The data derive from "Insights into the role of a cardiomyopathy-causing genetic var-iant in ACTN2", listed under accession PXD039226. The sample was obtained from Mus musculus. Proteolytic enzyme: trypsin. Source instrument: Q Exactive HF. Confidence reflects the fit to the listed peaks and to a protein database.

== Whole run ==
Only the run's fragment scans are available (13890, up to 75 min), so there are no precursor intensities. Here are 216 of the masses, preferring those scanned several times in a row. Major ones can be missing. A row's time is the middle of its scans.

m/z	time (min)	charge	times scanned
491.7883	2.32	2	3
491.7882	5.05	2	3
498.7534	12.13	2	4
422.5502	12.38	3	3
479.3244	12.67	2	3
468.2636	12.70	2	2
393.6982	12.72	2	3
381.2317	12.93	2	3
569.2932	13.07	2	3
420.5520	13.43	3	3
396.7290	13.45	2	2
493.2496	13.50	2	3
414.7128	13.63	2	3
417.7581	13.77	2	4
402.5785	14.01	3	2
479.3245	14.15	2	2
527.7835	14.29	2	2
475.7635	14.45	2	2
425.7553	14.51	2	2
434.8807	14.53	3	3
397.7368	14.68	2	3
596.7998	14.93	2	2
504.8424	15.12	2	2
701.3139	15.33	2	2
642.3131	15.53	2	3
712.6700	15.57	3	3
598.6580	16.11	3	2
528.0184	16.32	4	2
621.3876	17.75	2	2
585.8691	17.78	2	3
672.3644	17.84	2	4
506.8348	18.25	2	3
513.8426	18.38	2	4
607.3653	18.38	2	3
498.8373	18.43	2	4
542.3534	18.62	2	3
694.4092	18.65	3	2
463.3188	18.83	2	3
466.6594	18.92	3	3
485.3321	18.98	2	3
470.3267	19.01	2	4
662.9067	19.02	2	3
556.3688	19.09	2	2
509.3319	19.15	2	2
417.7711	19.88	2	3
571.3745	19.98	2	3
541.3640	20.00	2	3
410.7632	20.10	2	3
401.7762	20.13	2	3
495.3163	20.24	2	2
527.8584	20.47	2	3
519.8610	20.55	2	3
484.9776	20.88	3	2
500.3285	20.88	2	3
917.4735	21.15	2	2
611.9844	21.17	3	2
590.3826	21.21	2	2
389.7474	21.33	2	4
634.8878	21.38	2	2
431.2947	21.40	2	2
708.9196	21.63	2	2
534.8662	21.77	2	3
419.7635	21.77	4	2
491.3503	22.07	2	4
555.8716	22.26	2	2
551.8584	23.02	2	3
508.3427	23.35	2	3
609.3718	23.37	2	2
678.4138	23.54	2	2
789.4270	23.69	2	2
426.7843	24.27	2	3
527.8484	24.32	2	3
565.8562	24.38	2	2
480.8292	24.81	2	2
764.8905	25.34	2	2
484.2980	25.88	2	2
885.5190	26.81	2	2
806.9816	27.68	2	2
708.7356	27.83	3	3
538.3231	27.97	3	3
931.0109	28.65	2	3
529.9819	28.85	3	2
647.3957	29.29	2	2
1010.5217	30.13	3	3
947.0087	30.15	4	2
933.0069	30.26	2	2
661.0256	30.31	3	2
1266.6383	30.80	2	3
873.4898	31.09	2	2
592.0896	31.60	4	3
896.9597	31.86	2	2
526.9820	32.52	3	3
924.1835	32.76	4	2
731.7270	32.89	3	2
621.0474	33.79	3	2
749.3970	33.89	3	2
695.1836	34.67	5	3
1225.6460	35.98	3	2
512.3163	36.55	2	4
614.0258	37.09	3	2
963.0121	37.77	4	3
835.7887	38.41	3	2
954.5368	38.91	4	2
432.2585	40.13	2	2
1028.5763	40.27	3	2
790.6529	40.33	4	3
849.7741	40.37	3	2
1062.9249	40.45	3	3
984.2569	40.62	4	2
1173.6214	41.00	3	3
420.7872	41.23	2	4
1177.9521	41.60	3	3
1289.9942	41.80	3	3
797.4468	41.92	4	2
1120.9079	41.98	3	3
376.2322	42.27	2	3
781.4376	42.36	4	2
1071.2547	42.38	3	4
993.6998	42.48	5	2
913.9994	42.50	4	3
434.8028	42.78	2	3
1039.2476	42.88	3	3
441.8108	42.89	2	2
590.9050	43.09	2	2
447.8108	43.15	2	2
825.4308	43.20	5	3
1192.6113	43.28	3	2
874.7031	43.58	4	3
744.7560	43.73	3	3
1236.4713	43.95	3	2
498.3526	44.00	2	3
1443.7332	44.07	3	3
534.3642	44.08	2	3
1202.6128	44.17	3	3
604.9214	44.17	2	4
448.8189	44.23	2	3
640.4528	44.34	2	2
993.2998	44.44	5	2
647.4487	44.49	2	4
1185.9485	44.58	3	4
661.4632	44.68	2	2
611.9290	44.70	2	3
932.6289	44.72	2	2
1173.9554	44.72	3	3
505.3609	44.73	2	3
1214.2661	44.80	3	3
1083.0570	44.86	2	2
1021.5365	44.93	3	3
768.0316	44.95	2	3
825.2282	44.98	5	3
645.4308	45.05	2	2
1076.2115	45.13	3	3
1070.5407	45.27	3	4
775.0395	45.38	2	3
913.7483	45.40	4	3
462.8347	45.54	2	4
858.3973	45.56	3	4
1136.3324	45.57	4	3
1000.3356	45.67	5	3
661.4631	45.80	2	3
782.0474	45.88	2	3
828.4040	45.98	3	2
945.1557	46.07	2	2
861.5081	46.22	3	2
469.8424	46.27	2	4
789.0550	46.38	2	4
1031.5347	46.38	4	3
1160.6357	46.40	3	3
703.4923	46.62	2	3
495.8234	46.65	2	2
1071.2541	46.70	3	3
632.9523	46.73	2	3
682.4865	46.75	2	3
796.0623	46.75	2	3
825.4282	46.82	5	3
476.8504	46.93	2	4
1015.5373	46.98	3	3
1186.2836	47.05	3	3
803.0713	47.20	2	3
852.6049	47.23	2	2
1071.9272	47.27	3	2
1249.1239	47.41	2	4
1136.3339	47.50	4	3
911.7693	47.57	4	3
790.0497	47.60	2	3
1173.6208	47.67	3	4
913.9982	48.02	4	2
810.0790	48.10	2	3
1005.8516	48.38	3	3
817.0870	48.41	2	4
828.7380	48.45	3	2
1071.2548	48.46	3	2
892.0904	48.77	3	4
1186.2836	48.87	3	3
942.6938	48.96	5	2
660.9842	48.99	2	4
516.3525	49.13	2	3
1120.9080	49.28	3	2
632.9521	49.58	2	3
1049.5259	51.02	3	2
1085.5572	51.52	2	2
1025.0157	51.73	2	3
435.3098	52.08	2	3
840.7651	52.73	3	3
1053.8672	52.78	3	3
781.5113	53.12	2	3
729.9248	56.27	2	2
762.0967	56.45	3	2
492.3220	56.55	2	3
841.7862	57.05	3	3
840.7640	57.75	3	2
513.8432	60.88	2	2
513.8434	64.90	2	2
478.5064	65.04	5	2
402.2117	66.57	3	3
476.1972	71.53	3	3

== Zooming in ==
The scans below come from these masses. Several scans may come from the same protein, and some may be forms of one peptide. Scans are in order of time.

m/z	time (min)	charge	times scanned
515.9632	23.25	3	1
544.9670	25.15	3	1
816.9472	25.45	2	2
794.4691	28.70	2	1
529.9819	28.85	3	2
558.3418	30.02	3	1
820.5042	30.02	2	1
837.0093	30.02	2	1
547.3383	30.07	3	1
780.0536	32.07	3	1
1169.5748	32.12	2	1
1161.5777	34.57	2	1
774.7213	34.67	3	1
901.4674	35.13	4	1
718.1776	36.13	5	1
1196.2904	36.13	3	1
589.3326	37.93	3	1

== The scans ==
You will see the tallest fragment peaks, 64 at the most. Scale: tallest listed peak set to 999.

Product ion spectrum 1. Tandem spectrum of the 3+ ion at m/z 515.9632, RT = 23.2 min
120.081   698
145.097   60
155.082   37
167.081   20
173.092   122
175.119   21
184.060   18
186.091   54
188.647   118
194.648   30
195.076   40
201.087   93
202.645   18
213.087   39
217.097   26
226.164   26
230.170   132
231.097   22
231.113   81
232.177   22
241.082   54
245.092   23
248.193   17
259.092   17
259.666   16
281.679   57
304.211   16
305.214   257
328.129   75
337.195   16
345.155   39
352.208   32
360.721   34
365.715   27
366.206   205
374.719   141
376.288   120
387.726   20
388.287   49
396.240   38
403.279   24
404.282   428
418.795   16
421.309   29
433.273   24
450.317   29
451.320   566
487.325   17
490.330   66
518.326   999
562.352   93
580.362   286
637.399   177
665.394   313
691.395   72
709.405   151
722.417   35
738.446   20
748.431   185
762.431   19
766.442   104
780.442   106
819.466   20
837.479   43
Annotated peaks:
- y1, 451.320
- y1²⁺, 226.164
- y2, 580.362
- y3, 709.405
- y4, 780.442
- b1, 404.282
- b2, 518.326
- b3, 665.394
- b4, 766.442
- b5, 837.479
- y2-H2O, 562.352
- y2-H2O²⁺, 281.679
- y3-H2O, 691.395
- y4-H2O, 762.431
- b4-H2O, 748.431
- b5-H2O, 819.466
- a1, 376.288
- a2, 490.330
- a3, 637.399
- a4, 738.446
- int. TA-CO, 145.097
- int. TA-H2O, 155.082
- int. TA, 173.092
- int. AE, 201.087
- int. EE-CO, 231.097
- int. EE-H2O, 241.082
- int. EE, 259.092
- F immonium, 120.081
- tag ion, 305.214
Putative IDs:
#1 [TMTpro]-VNFTAEEK[TMTpro], 99%

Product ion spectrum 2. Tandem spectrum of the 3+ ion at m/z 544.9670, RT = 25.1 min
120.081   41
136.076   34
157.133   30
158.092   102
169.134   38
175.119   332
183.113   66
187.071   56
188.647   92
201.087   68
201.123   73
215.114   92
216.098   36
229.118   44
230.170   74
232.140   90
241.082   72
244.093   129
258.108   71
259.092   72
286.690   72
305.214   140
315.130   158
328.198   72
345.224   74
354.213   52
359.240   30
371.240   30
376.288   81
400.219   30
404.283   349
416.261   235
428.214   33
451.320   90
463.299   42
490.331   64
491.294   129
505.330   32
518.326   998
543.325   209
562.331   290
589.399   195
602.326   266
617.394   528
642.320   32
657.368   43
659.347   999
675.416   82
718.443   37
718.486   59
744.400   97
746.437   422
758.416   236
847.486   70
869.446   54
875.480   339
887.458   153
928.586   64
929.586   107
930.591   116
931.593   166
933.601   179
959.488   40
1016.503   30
Annotated peaks:
- y1, 175.119
- y2, 232.140
- y3, 345.224
- y4, 416.261
- y6, 602.326
- y7, 659.347
- y8, 758.416
- y9, 887.458
- y10, 1016.503
- b1, 404.283
- b2, 518.326
- b3, 617.394
- b4, 746.437
- b5, 875.480
- y1-NH3, 158.092
- y2-NH3, 215.114
- y3-NH3, 328.198
- y7-NH3, 642.320
- y9-H2O, 869.446
- a1, 376.288
- a2, 490.331
- a3, 589.399
- a4, 718.443
- a5, 847.486
- int. GE, 187.071
- int. EA, 201.087
- int. VE-CO, 201.123
- int. VE, 229.118
- int. EE-H2O, 241.082
- int. GGE, 244.093
- int. GEA, 258.108
- int. EE, 259.092
- int. GGEA, 315.130
- tag ion, 305.214
Putative IDs:
#1 [TMTpro]-VNVEEVGGEALGR, 99%

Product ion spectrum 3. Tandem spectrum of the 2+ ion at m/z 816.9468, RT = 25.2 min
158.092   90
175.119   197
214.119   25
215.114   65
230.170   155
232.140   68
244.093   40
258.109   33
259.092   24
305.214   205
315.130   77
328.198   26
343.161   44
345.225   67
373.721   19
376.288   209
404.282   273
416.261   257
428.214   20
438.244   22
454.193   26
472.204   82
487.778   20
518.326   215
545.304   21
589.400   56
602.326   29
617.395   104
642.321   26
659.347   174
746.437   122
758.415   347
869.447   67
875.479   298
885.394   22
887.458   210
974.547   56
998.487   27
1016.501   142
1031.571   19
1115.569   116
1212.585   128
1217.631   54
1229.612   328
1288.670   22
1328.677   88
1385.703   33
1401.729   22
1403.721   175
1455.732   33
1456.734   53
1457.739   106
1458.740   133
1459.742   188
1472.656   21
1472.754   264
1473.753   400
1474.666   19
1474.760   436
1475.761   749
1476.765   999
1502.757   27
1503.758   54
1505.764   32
The same neutral mass as scan 2, at another charge and at about the same time. The peaks in common include scan 2's y2, y3, y4, y6, y7, y8, y9 and y10.
Annotated peaks:
- y1, 175.119
- y2, 232.140
- y3, 345.225
- y4, 416.261
- y5, 545.304
- y6, 602.326
- y7, 659.347
- y8, 758.415
- y9, 887.458
- y10, 1016.501
- y11, 1115.569
- y12, 1229.612
- b1, 404.282
- b2, 518.326
- b3, 617.395
- b4, 746.437
- b5, 875.479
- b6, 974.547
- b7, 1031.571
- b9, 1217.631
- b10, 1288.670
- y1-NH3, 158.092
- y2-NH3, 215.114
- y3-NH3, 328.198
- y7-NH3, 642.321
- y9-H2O, 869.447
- y10-H2O, 998.487
- y12-NH3, 1212.585
- a1, 376.288
- a3, 589.400
- int. NV, 214.119
- int. GGE, 244.093
- int. GEA, 258.109
- int. EE, 259.092
- int. GGEA, 315.130
- int. NVE, 343.161
- int. NVEE, 472.204
- tag ion, 305.214
Putative IDs:
#1 [TMTpro]-VNVEEVGGEALGR, 99%

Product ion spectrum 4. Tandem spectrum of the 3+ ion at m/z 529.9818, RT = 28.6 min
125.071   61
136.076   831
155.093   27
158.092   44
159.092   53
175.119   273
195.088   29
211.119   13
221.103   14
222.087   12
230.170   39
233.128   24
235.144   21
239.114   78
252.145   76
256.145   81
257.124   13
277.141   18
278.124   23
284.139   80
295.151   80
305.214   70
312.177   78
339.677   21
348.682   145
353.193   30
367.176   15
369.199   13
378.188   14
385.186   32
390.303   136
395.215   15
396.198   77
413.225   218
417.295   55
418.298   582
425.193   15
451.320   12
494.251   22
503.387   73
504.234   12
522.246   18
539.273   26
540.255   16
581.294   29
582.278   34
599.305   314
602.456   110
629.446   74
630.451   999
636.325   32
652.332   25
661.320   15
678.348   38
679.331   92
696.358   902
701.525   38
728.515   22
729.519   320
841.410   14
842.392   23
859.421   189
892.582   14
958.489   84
Annotated peaks:
- y1, 175.119
- y2, 312.177
- y3, 413.225
- y4, 599.305
- y5, 696.358
- y5²⁺, 348.682
- y6, 859.421
- y7, 958.489
- y8³⁺, 353.193
- b1, 418.298
- b3, 630.451
- b4, 729.519
- b5, 892.582
- y1-NH3, 158.092
- y2-NH3, 295.151
- y3-H2O, 395.215
- y3-NH3, 396.198
- y4-H2O, 581.294
- y4-NH3, 582.278
- y5-H2O, 678.348
- y5-NH3, 679.331
- y5-H2O²⁺, 339.677
- y6-H2O, 841.410
- y6-NH3, 842.392
- a1, 390.303
- a2, 503.387
- a3, 602.456
- a4, 701.525
- int. TH-CO, 211.119
- int. TH-H2O, 221.103
- int. TH, 239.114
- int. PW-CO, 256.145
- int. PW, 284.139
- int. PWT-H2O, 367.176
- int. PWT, 385.186
- int. WTH, 425.193
- int. PWTH, 522.246
- Y immonium, 136.076
- W immonium, 159.092
- tag ion, 305.214
Putative IDs:
#1 [TMTpro]-LLVVYPWTHR, 99%

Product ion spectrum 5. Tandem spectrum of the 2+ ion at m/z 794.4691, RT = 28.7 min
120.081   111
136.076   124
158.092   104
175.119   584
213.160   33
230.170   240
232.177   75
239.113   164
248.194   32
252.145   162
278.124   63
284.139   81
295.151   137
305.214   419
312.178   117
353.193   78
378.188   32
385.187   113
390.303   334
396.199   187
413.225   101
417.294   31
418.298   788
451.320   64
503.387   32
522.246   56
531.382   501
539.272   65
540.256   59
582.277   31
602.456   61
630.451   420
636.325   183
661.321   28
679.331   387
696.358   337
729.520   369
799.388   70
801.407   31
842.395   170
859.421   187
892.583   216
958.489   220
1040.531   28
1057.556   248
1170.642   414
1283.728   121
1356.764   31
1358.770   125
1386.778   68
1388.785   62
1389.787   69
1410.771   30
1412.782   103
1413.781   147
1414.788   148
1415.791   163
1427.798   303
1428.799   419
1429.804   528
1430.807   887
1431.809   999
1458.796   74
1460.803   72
The same neutral mass as scan 4, in a different charge state and at about the same time. Shared peaks include that scan's b4, b5, y1, y2, y3, y5, y6 and y7.
Annotated peaks:
- y1, 175.119
- y2, 312.178
- y3, 413.225
- y5, 696.358
- y6, 859.421
- y7, 958.489
- y8, 1057.556
- y9, 1170.642
- b1, 418.298
- b2, 531.382
- b3, 630.451
- b4, 729.520
- b5, 892.583
- y1-NH3, 158.092
- y2-NH3, 295.151
- y3-NH3, 396.199
- y4-NH3, 582.277
- y5-NH3, 679.331
- y6-NH3, 842.395
- y8-NH3, 1040.531
- a1, 390.303
- a2, 503.387
- a3, 602.456
- int. LV, 213.160
- int. TH, 239.113
- int. PW, 284.139
- int. PWT, 385.187
- int. PWTH, 522.246
- Y immonium, 136.076
- tag ion, 305.214
Putative IDs:
#1 [TMTpro]-LLVVYPWTHR, 99%

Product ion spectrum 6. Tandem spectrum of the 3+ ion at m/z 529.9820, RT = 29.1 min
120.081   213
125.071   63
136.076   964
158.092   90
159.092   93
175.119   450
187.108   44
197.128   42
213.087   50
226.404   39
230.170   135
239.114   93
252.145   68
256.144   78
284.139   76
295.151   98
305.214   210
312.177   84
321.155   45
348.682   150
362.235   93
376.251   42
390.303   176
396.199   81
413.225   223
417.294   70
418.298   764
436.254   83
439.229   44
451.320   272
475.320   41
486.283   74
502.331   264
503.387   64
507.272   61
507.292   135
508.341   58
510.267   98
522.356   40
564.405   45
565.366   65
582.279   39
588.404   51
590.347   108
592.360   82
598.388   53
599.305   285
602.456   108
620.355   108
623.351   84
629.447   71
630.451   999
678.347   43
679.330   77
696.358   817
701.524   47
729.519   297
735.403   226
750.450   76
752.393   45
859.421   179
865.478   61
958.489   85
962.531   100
Same neutral mass as scan 5, at another charge and at about the same time. Recurring here: scan 5's b3, b4, y1, y2, y3, y5, y6 and y7.
Annotated peaks:
- y1, 175.119
- y2, 312.177
- y3, 413.225
- y4, 599.305
- y5, 696.358
- y5²⁺, 348.682
- y6, 859.421
- y7, 958.489
- b1, 418.298
- b3, 630.451
- b4, 729.519
- y1-NH3, 158.092
- y2-NH3, 295.151
- y3-NH3, 396.199
- y4-NH3, 582.279
- y5-H2O, 678.347
- y5-NH3, 679.330
- a1, 390.303
- a2, 503.387
- a3, 602.456
- a4, 701.524
- int. TH, 239.114
- int. PW-CO, 256.144
- int. PW, 284.139
- Y immonium, 136.076
- W immonium, 159.092
- tag ion, 305.214
Putative IDs:
#1 [TMTpro]-LLVVYPWTHR, 99%

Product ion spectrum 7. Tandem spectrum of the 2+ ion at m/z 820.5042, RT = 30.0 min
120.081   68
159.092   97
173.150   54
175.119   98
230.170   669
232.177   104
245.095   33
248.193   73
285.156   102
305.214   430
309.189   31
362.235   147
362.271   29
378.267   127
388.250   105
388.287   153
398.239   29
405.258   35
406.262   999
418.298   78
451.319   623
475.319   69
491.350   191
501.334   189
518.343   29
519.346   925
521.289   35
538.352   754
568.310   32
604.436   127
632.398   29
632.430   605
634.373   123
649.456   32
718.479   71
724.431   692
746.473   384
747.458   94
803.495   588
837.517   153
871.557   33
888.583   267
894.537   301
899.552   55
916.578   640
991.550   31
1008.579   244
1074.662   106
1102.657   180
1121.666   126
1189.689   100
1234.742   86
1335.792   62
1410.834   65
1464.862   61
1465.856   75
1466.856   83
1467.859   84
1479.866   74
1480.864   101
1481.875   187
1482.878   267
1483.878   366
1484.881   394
Annotated peaks:
- y1, 451.319
- y2, 538.352
- y3, 724.431
- y4, 837.517
- y5, 894.537
- y6, 1008.579
- y7, 1121.666
- y8, 1234.742
- b1, 406.262
- b2, 519.346
- b3, 632.430
- b4, 746.473
- b5, 803.495
- b6, 916.578
- b7, 1102.657
- b8, 1189.689
- y6-NH3, 991.550
- b2-H2O, 501.334
- b6-NH3, 899.552
- a1, 378.267
- a2, 491.350
- a3, 604.436
- a4, 718.479
- a6, 888.583
- a7, 1074.662
- int. ING, 285.156
- int. LING, 398.239
- W immonium, 159.092
- tag ion, 305.214
Putative IDs:
#1 [TMTpro]-TLINGLWSK[TMTpro], 99%

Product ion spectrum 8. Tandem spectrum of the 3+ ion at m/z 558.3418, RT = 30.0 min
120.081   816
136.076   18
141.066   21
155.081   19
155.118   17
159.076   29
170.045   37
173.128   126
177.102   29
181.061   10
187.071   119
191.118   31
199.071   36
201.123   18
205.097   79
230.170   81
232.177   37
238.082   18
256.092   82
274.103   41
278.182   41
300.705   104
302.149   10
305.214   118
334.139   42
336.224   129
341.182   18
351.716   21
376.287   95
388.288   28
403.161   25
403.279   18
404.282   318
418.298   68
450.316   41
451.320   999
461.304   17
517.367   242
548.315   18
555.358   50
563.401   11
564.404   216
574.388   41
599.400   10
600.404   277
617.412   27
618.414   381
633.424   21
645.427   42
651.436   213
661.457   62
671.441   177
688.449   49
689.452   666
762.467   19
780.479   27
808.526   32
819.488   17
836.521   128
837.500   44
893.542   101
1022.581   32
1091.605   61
Annotated peaks:
- y1, 451.320
- y2, 564.404
- y3, 651.436
- y4, 780.479
- y5, 837.500
- b1, 404.282
- b2, 517.367
- b3, 618.414
- b4, 689.452
- b5, 836.521
- b6, 893.542
- b7, 1022.581
- y3-H2O, 633.424
- y4-H2O, 762.467
- y5-H2O, 819.488
- b3-H2O, 600.404
- b4-H2O, 671.441
- b8-H2O, 1091.605
- a1, 376.287
- a4, 661.457
- a5, 808.526
- int. GE-CO, 159.076
- int. SI-CO, 173.128
- int. FG-CO, 177.102
- int. GE, 187.071
- int. SI, 201.123
- int. FG, 205.097
- int. GES-H2O, 256.092
- int. GES, 274.103
- int. FGE, 334.139
- F immonium, 120.081
- tag ion, 305.214
Putative IDs:
#1 [TMTpro]-VLTAFGESIK[TMTpro], 99%

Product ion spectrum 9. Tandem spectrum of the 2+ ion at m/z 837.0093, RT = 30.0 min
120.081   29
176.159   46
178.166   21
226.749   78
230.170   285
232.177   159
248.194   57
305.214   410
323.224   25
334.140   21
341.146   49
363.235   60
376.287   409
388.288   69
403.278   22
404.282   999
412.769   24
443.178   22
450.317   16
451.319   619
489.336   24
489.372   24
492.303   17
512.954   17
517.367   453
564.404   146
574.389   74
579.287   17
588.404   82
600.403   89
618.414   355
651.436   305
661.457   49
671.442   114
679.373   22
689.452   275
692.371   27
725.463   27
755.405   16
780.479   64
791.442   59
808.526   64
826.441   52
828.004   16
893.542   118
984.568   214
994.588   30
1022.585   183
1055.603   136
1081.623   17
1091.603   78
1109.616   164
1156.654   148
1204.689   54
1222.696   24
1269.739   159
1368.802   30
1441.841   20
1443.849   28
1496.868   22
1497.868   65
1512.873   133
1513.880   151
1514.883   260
The same neutral mass as scan 8, at another charge and at about the same time. Recurring here: that scan's b3, b4, b6, b7, y1, y2, y3 and y4.
Annotated peaks:
- y1, 451.319
- y2, 564.404
- y3, 651.436
- y4, 780.479
- y6, 984.568
- y7, 1055.603
- y8, 1156.654
- y9, 1269.739
- b1, 404.282
- b2, 517.367
- b3, 618.414
- b4, 689.452
- b6, 893.542
- b7, 1022.585
- b8, 1109.616
- b9, 1222.696
- b3-H2O, 600.403
- b4-H2O, 671.442
- b8-H2O, 1091.603
- b9-H2O, 1204.689
- a1, 376.287
- a2, 489.372
- a4, 661.457
- a7, 994.588
- a8, 1081.623
- parent-H2O²⁺, 828.004
- int. FGE, 334.140
- F immonium, 120.081
- tag ion, 305.214
Putative IDs:
#1 [TMTpro]-VLTAFGESIK[TMTpro], 99%

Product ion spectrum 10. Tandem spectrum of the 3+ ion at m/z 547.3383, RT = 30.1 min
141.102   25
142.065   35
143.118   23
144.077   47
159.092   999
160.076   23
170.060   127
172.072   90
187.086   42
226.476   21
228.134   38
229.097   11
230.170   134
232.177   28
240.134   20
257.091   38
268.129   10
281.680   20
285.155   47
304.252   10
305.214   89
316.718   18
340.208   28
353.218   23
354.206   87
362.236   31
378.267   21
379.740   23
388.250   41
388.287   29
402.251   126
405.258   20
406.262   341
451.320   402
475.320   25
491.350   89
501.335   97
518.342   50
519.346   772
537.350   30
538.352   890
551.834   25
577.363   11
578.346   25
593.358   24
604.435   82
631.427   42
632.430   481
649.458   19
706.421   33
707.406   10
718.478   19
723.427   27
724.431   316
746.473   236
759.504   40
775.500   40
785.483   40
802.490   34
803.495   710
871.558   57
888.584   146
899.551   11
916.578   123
The same neutral mass as scan 7, at another charge and at about the same time. The peaks in common include that scan's b2, b3, b4, b5, b6, y1, y2 and y3.
Annotated peaks:
- y1, 451.320
- y2, 538.352
- y3, 724.431
- b1, 406.262
- b2, 519.346
- b3, 632.430
- b4, 746.473
- b5, 803.495
- b6, 916.578
- y3-H2O, 706.421
- y3-NH3, 707.406
- y3-NH3²⁺, 354.206
- b2-H2O, 501.335
- b5-H2O, 785.483
- b6-NH3, 899.551
- a1, 378.267
- a2, 491.350
- a3, 604.435
- a4, 718.478
- a5, 775.500
- a6, 888.584
- int. NG-CO, 144.077
- int. NG, 172.072
- int. IN, 228.134
- int. ING, 285.155
- W immonium, 159.092
- tag ion, 305.214
Putative IDs:
#1 [TMTpro]-TLINGLWSK[TMTpro], 99%

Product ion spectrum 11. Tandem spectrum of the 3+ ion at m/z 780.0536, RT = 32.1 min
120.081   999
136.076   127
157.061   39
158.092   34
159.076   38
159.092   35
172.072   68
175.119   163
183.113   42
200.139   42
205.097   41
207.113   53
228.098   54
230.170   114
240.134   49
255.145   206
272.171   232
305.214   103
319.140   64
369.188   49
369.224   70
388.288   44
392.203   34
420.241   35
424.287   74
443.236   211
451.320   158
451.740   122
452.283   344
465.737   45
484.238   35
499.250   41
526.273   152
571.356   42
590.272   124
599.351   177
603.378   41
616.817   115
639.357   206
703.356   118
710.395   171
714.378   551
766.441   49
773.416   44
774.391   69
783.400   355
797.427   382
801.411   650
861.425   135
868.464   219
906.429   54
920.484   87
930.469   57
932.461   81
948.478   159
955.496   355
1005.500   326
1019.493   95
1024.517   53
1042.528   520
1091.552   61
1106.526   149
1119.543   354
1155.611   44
Annotated peaks:
- y1, 175.119
- y2, 272.171
- y4, 443.236
- y5, 590.272
- y6, 703.356
- y7, 774.391
- y8, 861.425
- y9, 932.461
- y10, 1019.493
- y11, 1106.526
- b1, 452.283
- b2, 599.351
- b3, 714.378
- b4, 801.411
- b5, 948.478
- b6, 1005.500
- b7, 1119.543
- y1-NH3, 158.092
- y2-NH3, 255.145
- y3-NH3, 369.188
- y5-CH4SO, 526.273
- y6-CH4SO, 639.357
- y7-CH4SO, 710.395
- y8-CH4SO, 797.427
- y9-CH4SO, 868.464
- y10-CH4SO, 955.496
- y11-CH4SO, 1042.528
- y12-CH4SO, 1155.611
- b4-H2O, 783.400
- b5-H2O, 930.469
- a1, 424.287
- a2, 571.356
- a4, 773.416
- a5, 920.484
- a7, 1091.552
- int. SA, 159.076
- int. GN, 172.072
- int. FG, 205.097
- int. FGN, 319.140
- F immonium, 120.081
- tag ion, 305.214
Putative IDs:
#1 [TMTpro]-FFDSFGNLSSASAIM[Oxidation]GNPR, 99%

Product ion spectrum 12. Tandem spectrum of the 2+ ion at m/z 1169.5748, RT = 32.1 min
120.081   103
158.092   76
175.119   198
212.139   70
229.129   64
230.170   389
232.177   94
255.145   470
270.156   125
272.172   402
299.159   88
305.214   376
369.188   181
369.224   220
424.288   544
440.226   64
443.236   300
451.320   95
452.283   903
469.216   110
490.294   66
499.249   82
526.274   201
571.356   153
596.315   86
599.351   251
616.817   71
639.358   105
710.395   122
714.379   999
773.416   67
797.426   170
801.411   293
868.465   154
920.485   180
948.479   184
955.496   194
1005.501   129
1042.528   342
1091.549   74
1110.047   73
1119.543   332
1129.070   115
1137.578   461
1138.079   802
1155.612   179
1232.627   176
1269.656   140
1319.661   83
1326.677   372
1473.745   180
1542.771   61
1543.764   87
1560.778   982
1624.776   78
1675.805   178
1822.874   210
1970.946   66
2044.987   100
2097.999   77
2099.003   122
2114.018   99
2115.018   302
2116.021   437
The same neutral mass as scan 11, in a different charge state and at about the same time. The peaks in common include that scan's b3, b4, b5, b6, b7, y1, y2 and y4.
Annotated peaks:
- y1, 175.119
- y2, 272.172
- y4, 443.236
- y16, 1624.776
- b1, 452.283
- b2, 599.351
- b3, 714.379
- b4, 801.411
- b5, 948.479
- b6, 1005.501
- b7, 1119.543
- b8, 1232.627
- b9, 1319.661
- y1-NH3, 158.092
- y2-NH3, 255.145
- y3-NH3, 369.188
- y5-CH4SO, 526.274
- y6-CH4SO, 639.358
- y7-CH4SO, 710.395
- y8-CH4SO, 797.426
- y9-CH4SO, 868.465
- y10-CH4SO, 955.496
- y11-CH4SO, 1042.528
- y12-CH4SO, 1155.612
- y13-CH4SO, 1269.656
- y14-CH4SO, 1326.677
- y15-CH4SO, 1473.745
- y16-CH4SO, 1560.778
- y17-CH4SO, 1675.805
- y18-CH4SO, 1822.874
- a1, 424.288
- a2, 571.356
- a4, 773.416
- a5, 920.485
- a7, 1091.549
- parent-CH4SO²⁺, 1137.578
- F immonium, 120.081
- tag ion, 305.214
- parent-CH4SO²⁺ 13C, 1138.079
Putative IDs:
#1 [TMTpro]-FFDSFGNLSSASAIM[Oxidation]GNPR, 99%

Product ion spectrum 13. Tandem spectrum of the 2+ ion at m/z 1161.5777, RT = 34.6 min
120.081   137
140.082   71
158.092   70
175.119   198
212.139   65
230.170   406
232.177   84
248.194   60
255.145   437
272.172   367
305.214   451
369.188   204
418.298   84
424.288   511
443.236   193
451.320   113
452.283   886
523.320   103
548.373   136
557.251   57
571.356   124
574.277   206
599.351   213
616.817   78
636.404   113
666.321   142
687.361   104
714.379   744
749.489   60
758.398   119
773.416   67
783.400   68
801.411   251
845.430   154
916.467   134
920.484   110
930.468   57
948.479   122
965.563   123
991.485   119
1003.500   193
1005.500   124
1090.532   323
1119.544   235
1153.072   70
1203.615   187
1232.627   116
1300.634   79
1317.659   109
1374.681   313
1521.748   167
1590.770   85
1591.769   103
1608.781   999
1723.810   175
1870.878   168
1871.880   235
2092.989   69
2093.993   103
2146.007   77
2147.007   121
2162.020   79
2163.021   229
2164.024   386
Compared with scan 12, the neutral mass is about 15.99 Da lighter. Shared peaks include scan 12's b4, b5, b6, b7, b8, y1, y2 and y4. Shifted by that mass: scan 12's y16 to 1608.781.
Annotated peaks:
- y1, 175.119
- y2, 272.172
- y4, 443.236
- y5, 574.277
- y6, 687.361
- y7, 758.398
- y8, 845.430
- y9, 916.467
- y10, 1003.500
- y11, 1090.532
- y12, 1203.615
- y13, 1317.659
- y14, 1374.681
- y15, 1521.748
- y16, 1608.781
- y17, 1723.810
- y18, 1870.878
- b1, 452.283
- b2, 599.351
- b3, 714.379
- b4, 801.411
- b5, 948.479
- b6, 1005.500
- b7, 1119.544
- b8, 1232.627
- y1-NH3, 158.092
- y2-NH3, 255.145
- y3-NH3, 369.188
- y5-NH3, 557.251
- y13-NH3, 1300.634
- y16-H2O, 1590.770
- b4-H2O, 783.400
- b5-H2O, 930.468
- a1, 424.288
- a2, 571.356
- a4, 773.416
- a5, 920.484
- parent-NH3²⁺, 1153.072
- F immonium, 120.081
- tag ion, 305.214
- y16-H2O 13C, 1591.769
- y18 13C, 1871.880
Putative IDs:
#1 [TMTpro]-FFDSFGNLSSASAIMGNPR, 99%
Likely also present: [TMTpro]-FAILTDPNSNDGLVTVVK[TMTpro]PIDFETNR (3+), giving b2 523.320, b3 636.404, y5 666.321, b4 749.489, b6 965.563, y8 991.485

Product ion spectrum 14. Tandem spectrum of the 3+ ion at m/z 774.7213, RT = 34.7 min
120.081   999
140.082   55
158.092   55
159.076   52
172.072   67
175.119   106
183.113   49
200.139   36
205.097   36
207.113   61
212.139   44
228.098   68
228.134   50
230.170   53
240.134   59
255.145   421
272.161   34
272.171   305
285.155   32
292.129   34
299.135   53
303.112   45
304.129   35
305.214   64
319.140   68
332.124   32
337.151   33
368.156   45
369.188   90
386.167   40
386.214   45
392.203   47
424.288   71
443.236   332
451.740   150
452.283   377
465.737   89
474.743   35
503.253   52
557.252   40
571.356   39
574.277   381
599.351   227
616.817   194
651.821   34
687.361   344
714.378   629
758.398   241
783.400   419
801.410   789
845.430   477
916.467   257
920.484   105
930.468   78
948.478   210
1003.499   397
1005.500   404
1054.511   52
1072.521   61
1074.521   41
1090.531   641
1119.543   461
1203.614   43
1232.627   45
Same neutral mass as scan 13, in a different charge state and at about the same time. Shared peaks include that scan's y5, y6, y7, y8, y9, y10, y11 and y12.
Annotated peaks:
- y1, 175.119
- y2, 272.171
- y3, 386.214
- y4, 443.236
- y5, 574.277
- y6, 687.361
- y7, 758.398
- y8, 845.430
- y9, 916.467
- y10, 1003.499
- y11, 1090.531
- y12, 1203.614
- b1, 452.283
- b2, 599.351
- b3, 714.378
- b4, 801.410
- b5, 948.478
- b6, 1005.500
- b7, 1119.543
- b8, 1232.627
- y1-NH3, 158.092
- y2-NH3, 255.145
- y3-NH3, 369.188
- y5-NH3, 557.252
- y11-H2O, 1072.521
- b4-H2O, 783.400
- b5-H2O, 930.468
- a1, 424.288
- a2, 571.356
- a5, 920.484
- int. SA, 159.076
- int. GN, 172.072
- int. NL-CO, 200.139
- int. FG, 205.097
- int. NL, 228.134
- int. SAI, 272.161
- int. GNL, 285.155
- int. SFG, 292.129
- int. MGN, 303.112
- int. FGN, 319.140
- F immonium, 120.081
- tag ion, 305.214
Putative IDs:
#1 [TMTpro]-FFDSFGNLSSASAIMGNPR, 99%

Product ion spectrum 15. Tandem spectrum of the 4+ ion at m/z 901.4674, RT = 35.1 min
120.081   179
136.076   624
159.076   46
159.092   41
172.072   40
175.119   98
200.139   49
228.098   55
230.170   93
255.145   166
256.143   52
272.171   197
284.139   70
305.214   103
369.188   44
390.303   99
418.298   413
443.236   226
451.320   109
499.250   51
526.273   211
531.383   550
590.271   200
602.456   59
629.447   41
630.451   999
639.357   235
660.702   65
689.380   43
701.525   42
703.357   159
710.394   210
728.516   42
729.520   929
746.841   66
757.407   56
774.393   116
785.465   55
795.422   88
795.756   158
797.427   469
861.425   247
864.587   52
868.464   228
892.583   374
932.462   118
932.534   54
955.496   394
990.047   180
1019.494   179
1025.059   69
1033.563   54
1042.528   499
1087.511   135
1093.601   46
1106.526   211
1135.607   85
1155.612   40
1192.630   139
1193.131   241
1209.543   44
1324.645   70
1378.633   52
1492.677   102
Relative to scan 11, this peptide measures about 1264.70 Da heavier. The peaks in common include scan 11's y4, y5, y6, y7, y8, y9, y10 and y11.
Annotated peaks:
- y1, 175.119
- y2, 272.171
- y4, 443.236
- y5, 590.271
- y6, 703.357
- y7, 774.393
- y8, 861.425
- y9, 932.462
- y10, 1019.494
- y11, 1106.526
- b1, 418.298
- b2, 531.383
- b3, 630.451
- b4, 729.520
- b5, 892.583
- b10²⁺, 785.465
- b12²⁺, 932.534
- b13²⁺, 990.047
- b14²⁺, 1033.563
- b14³⁺, 689.380
- b16²⁺, 1135.607
- b16³⁺, 757.407
- b17²⁺, 1192.630
- b17³⁺, 795.422
- y2-NH3, 255.145
- y3-NH3, 369.188
- y5-CH4SO, 526.273
- y6-CH4SO, 639.357
- y7-CH4SO, 710.394
- y8-CH4SO, 797.427
- y9-CH4SO, 868.464
- y10-CH4SO, 955.496
- y11-CH4SO, 1042.528
- y12-CH4SO, 1155.612
- b14-NH3²⁺, 1025.059
- a1, 390.303
- a3, 602.456
- a4, 701.525
- a5, 864.587
- int. SA, 159.076
- int. GN, 172.072
- int. PW-CO, 256.143
- int. PW, 284.139
- F immonium, 120.081
- Y immonium, 136.076
- W immonium, 159.092
- tag ion, 305.214
- b17³⁺ 13C, 795.756
- b17²⁺ 13C, 1193.131
Putative IDs:
#1 [TMTpro]-LLVVYPWTHRFFDSFGNLSSASAIM[Oxidation]GNPR, 99%

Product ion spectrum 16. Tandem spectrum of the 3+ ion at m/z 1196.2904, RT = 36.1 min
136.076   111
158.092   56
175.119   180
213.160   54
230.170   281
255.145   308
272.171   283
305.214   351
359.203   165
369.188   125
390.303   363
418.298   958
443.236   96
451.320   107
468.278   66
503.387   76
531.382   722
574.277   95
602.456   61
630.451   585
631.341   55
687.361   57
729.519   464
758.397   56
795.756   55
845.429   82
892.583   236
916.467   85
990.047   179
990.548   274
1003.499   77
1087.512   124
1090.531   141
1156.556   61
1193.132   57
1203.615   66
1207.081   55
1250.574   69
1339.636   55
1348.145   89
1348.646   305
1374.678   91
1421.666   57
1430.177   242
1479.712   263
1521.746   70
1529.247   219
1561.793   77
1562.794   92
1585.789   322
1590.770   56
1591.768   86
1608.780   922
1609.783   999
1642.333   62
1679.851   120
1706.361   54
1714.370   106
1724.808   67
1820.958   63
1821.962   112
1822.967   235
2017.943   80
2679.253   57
Relative to scan 15, this peptide measures about 15.99 Da lighter. Recurring here: that scan's b2, b3, b4, b5, b13²⁺, y1, y2 and y4. Moved by the same mass: that scan's y5 to 574.277, y6 to 687.361, y7 to 758.397, y8 to 845.429, y9 to 916.467.
Annotated peaks:
- y1, 175.119
- y2, 272.171
- y4, 443.236
- y5, 574.277
- y6, 687.361
- y7, 758.397
- y8, 845.429
- y9, 916.467
- y10, 1003.499
- y11, 1090.531
- y12, 1203.615
- y14, 1374.678
- y15, 1521.746
- y16, 1608.780
- y19, 2017.943
- y24²⁺, 1348.145
- b1, 418.298
- b2, 531.382
- b3, 630.451
- b4, 729.519
- b5, 892.583
- b13²⁺, 990.047
- y1-NH3, 158.092
- y2-NH3, 255.145
- y3-NH3, 369.188
- y16-H2O, 1590.770
- y24-NH3²⁺, 1339.636
- a1, 390.303
- a2, 503.387
- a3, 602.456
- int. LV, 213.160
- Y immonium, 136.076
- tag ion, 305.214
- b13²⁺ 13C, 990.548
- y16-H2O 13C, 1591.768
- y16 13C, 1609.783
Putative IDs:
#1 [TMTpro]-LLVVYPWTHRFFDSFGNLSSASAIMGNPR, 99%

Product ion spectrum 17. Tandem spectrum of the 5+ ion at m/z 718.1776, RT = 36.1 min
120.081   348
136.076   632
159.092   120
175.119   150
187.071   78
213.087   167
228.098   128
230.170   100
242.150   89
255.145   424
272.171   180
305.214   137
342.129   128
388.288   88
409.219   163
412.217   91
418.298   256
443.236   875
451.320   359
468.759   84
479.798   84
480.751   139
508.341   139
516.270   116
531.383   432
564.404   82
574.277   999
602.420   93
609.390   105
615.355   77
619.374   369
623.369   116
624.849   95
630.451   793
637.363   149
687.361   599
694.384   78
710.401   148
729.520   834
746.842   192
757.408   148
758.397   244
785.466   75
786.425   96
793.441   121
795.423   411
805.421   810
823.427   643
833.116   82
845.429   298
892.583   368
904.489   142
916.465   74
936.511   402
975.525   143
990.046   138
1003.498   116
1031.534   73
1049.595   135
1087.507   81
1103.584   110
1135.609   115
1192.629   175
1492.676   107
Same neutral mass as scan 16, in a different charge state and at about the same time. The peaks in common include scan 16's y2, y4, y5, y6, y7, y8, y9 and y10.
Annotated peaks:
- y1, 175.119
- y2, 272.171
- y4, 443.236
- y5, 574.277
- y6, 687.361
- y7, 758.397
- y8, 845.429
- y9, 916.465
- y10, 1003.498
- b1, 418.298
- b2, 531.383
- b3, 630.451
- b4, 729.520
- b5, 892.583
- b10²⁺, 785.466
- b13²⁺, 990.046
- b16²⁺, 1135.609
- b16³⁺, 757.408
- b17²⁺, 1192.629
- b17³⁺, 795.423
- b18³⁺, 833.116
- y2-NH3, 255.145
- F immonium, 120.081
- Y immonium, 136.076
- W immonium, 159.092
- tag ion, 305.214
Putative IDs:
#1 [TMTpro]-LLVVYPWTHRFFDSFGNLSSASAIMGNPR, 99%

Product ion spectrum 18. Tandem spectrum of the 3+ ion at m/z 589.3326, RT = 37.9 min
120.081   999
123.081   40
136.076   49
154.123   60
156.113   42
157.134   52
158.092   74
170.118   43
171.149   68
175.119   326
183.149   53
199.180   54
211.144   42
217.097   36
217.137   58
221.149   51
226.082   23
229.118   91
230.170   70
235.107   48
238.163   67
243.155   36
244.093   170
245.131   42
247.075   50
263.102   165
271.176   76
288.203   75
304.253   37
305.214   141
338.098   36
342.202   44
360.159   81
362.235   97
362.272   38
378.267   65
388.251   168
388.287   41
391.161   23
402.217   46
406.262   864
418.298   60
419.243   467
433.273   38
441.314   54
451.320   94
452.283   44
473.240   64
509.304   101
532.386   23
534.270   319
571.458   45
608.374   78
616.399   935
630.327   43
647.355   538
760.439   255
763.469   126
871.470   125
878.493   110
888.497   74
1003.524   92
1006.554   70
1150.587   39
Annotated peaks:
- y1, 175.119
- y2, 288.203
- y3, 419.243
- y4, 534.270
- y5, 647.355
- y6, 760.439
- y7, 888.497
- y8, 1003.524
- y9, 1150.587
- b1, 406.262
- b3, 616.399
- b4, 763.469
- b5, 878.493
- b6, 1006.554
- y1-NH3, 158.092
- y2-NH3, 271.176
- y3-NH3, 402.217
- y5-NH3, 630.327
- y7-NH3, 871.470
- a1, 378.267
- int. PL-CO, 183.149
- int. PL, 211.144
- int. ML-CO, 217.137
- int. ID, 229.118
- int. FD-CO, 235.107
- int. DQ, 244.093
- int. ML, 245.131
- int. DM, 247.075
- int. FD, 263.102
- int. IID, 342.202
- int. IDM, 360.159
- int. FDQ, 391.161
- int. PLFD, 473.240
- F immonium, 120.081
- tag ion, 305.214
Putative IDs:
#1 [TMTpro]-TPLFDQIIDMLR, 99%

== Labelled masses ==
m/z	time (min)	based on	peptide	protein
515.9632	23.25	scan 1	[TMTpro]-VNFTAEEK[TMTpro]	Hbb-y (or a close relative)
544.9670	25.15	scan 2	[TMTpro]-VNVEEVGGEALGR	Hbb-y (or a close relative)
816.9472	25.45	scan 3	[TMTpro]-VNVEEVGGEALGR	Hbb-y (or a close relative)
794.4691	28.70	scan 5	[TMTpro]-LLVVYPWTHR	a variant or close relative of Hbb-y
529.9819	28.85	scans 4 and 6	[TMTpro]-LLVVYPWTHR	a variant or close relative of Hbb-y
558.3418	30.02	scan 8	[TMTpro]-VLTAFGESIK[TMTpro]	Hbb-y (or a close relative)
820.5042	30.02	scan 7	[TMTpro]-TLINGLWSK[TMTpro]	Hbb-y (or a close relative)
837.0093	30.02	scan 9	[TMTpro]-VLTAFGESIK[TMTpro]	Hbb-y (or a close relative)
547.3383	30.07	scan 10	[TMTpro]-TLINGLWSK[TMTpro]	Hbb-y (or a close relative)
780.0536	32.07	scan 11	[TMTpro]-FFDSFGNLSSASAIM[Oxidation]GNPR	Hbb-y (or a close relative)
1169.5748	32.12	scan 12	[TMTpro]-FFDSFGNLSSASAIM[Oxidation]GNPR	Hbb-y (or a close relative)
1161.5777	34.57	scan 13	[TMTpro]-FFDSFGNLSSASAIMGNPR	Hbb-y (or a close relative)
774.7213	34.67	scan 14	[TMTpro]-FFDSFGNLSSASAIMGNPR	Hbb-y (or a close relative)
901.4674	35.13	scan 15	[TMTpro]-LLVVYPWTHRFFDSFGNLSSASAIM[Oxidation]GNPR	a variant or close relative of Hbb-y
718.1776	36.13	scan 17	[TMTpro]-LLVVYPWTHRFFDSFGNLSSASAIMGNPR	a variant or close relative of Hbb-y
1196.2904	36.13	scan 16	[TMTpro]-LLVVYPWTHRFFDSFGNLSSASAIMGNPR	a variant or close relative of Hbb-y
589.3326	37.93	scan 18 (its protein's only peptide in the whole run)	[TMTpro]-TPLFDQIIDMLR	Aldh18a1 (rests on one peptide)

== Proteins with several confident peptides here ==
- Scans 1, 2, 3, 4, 5, 6, 7, 8, 9, 10, 11, 12, 13, 14, 15, 16 and 17: 7 peptides of Hemoglobin subunit epsilon-Y2 (Hbb-y, P02104) or of its close relatives.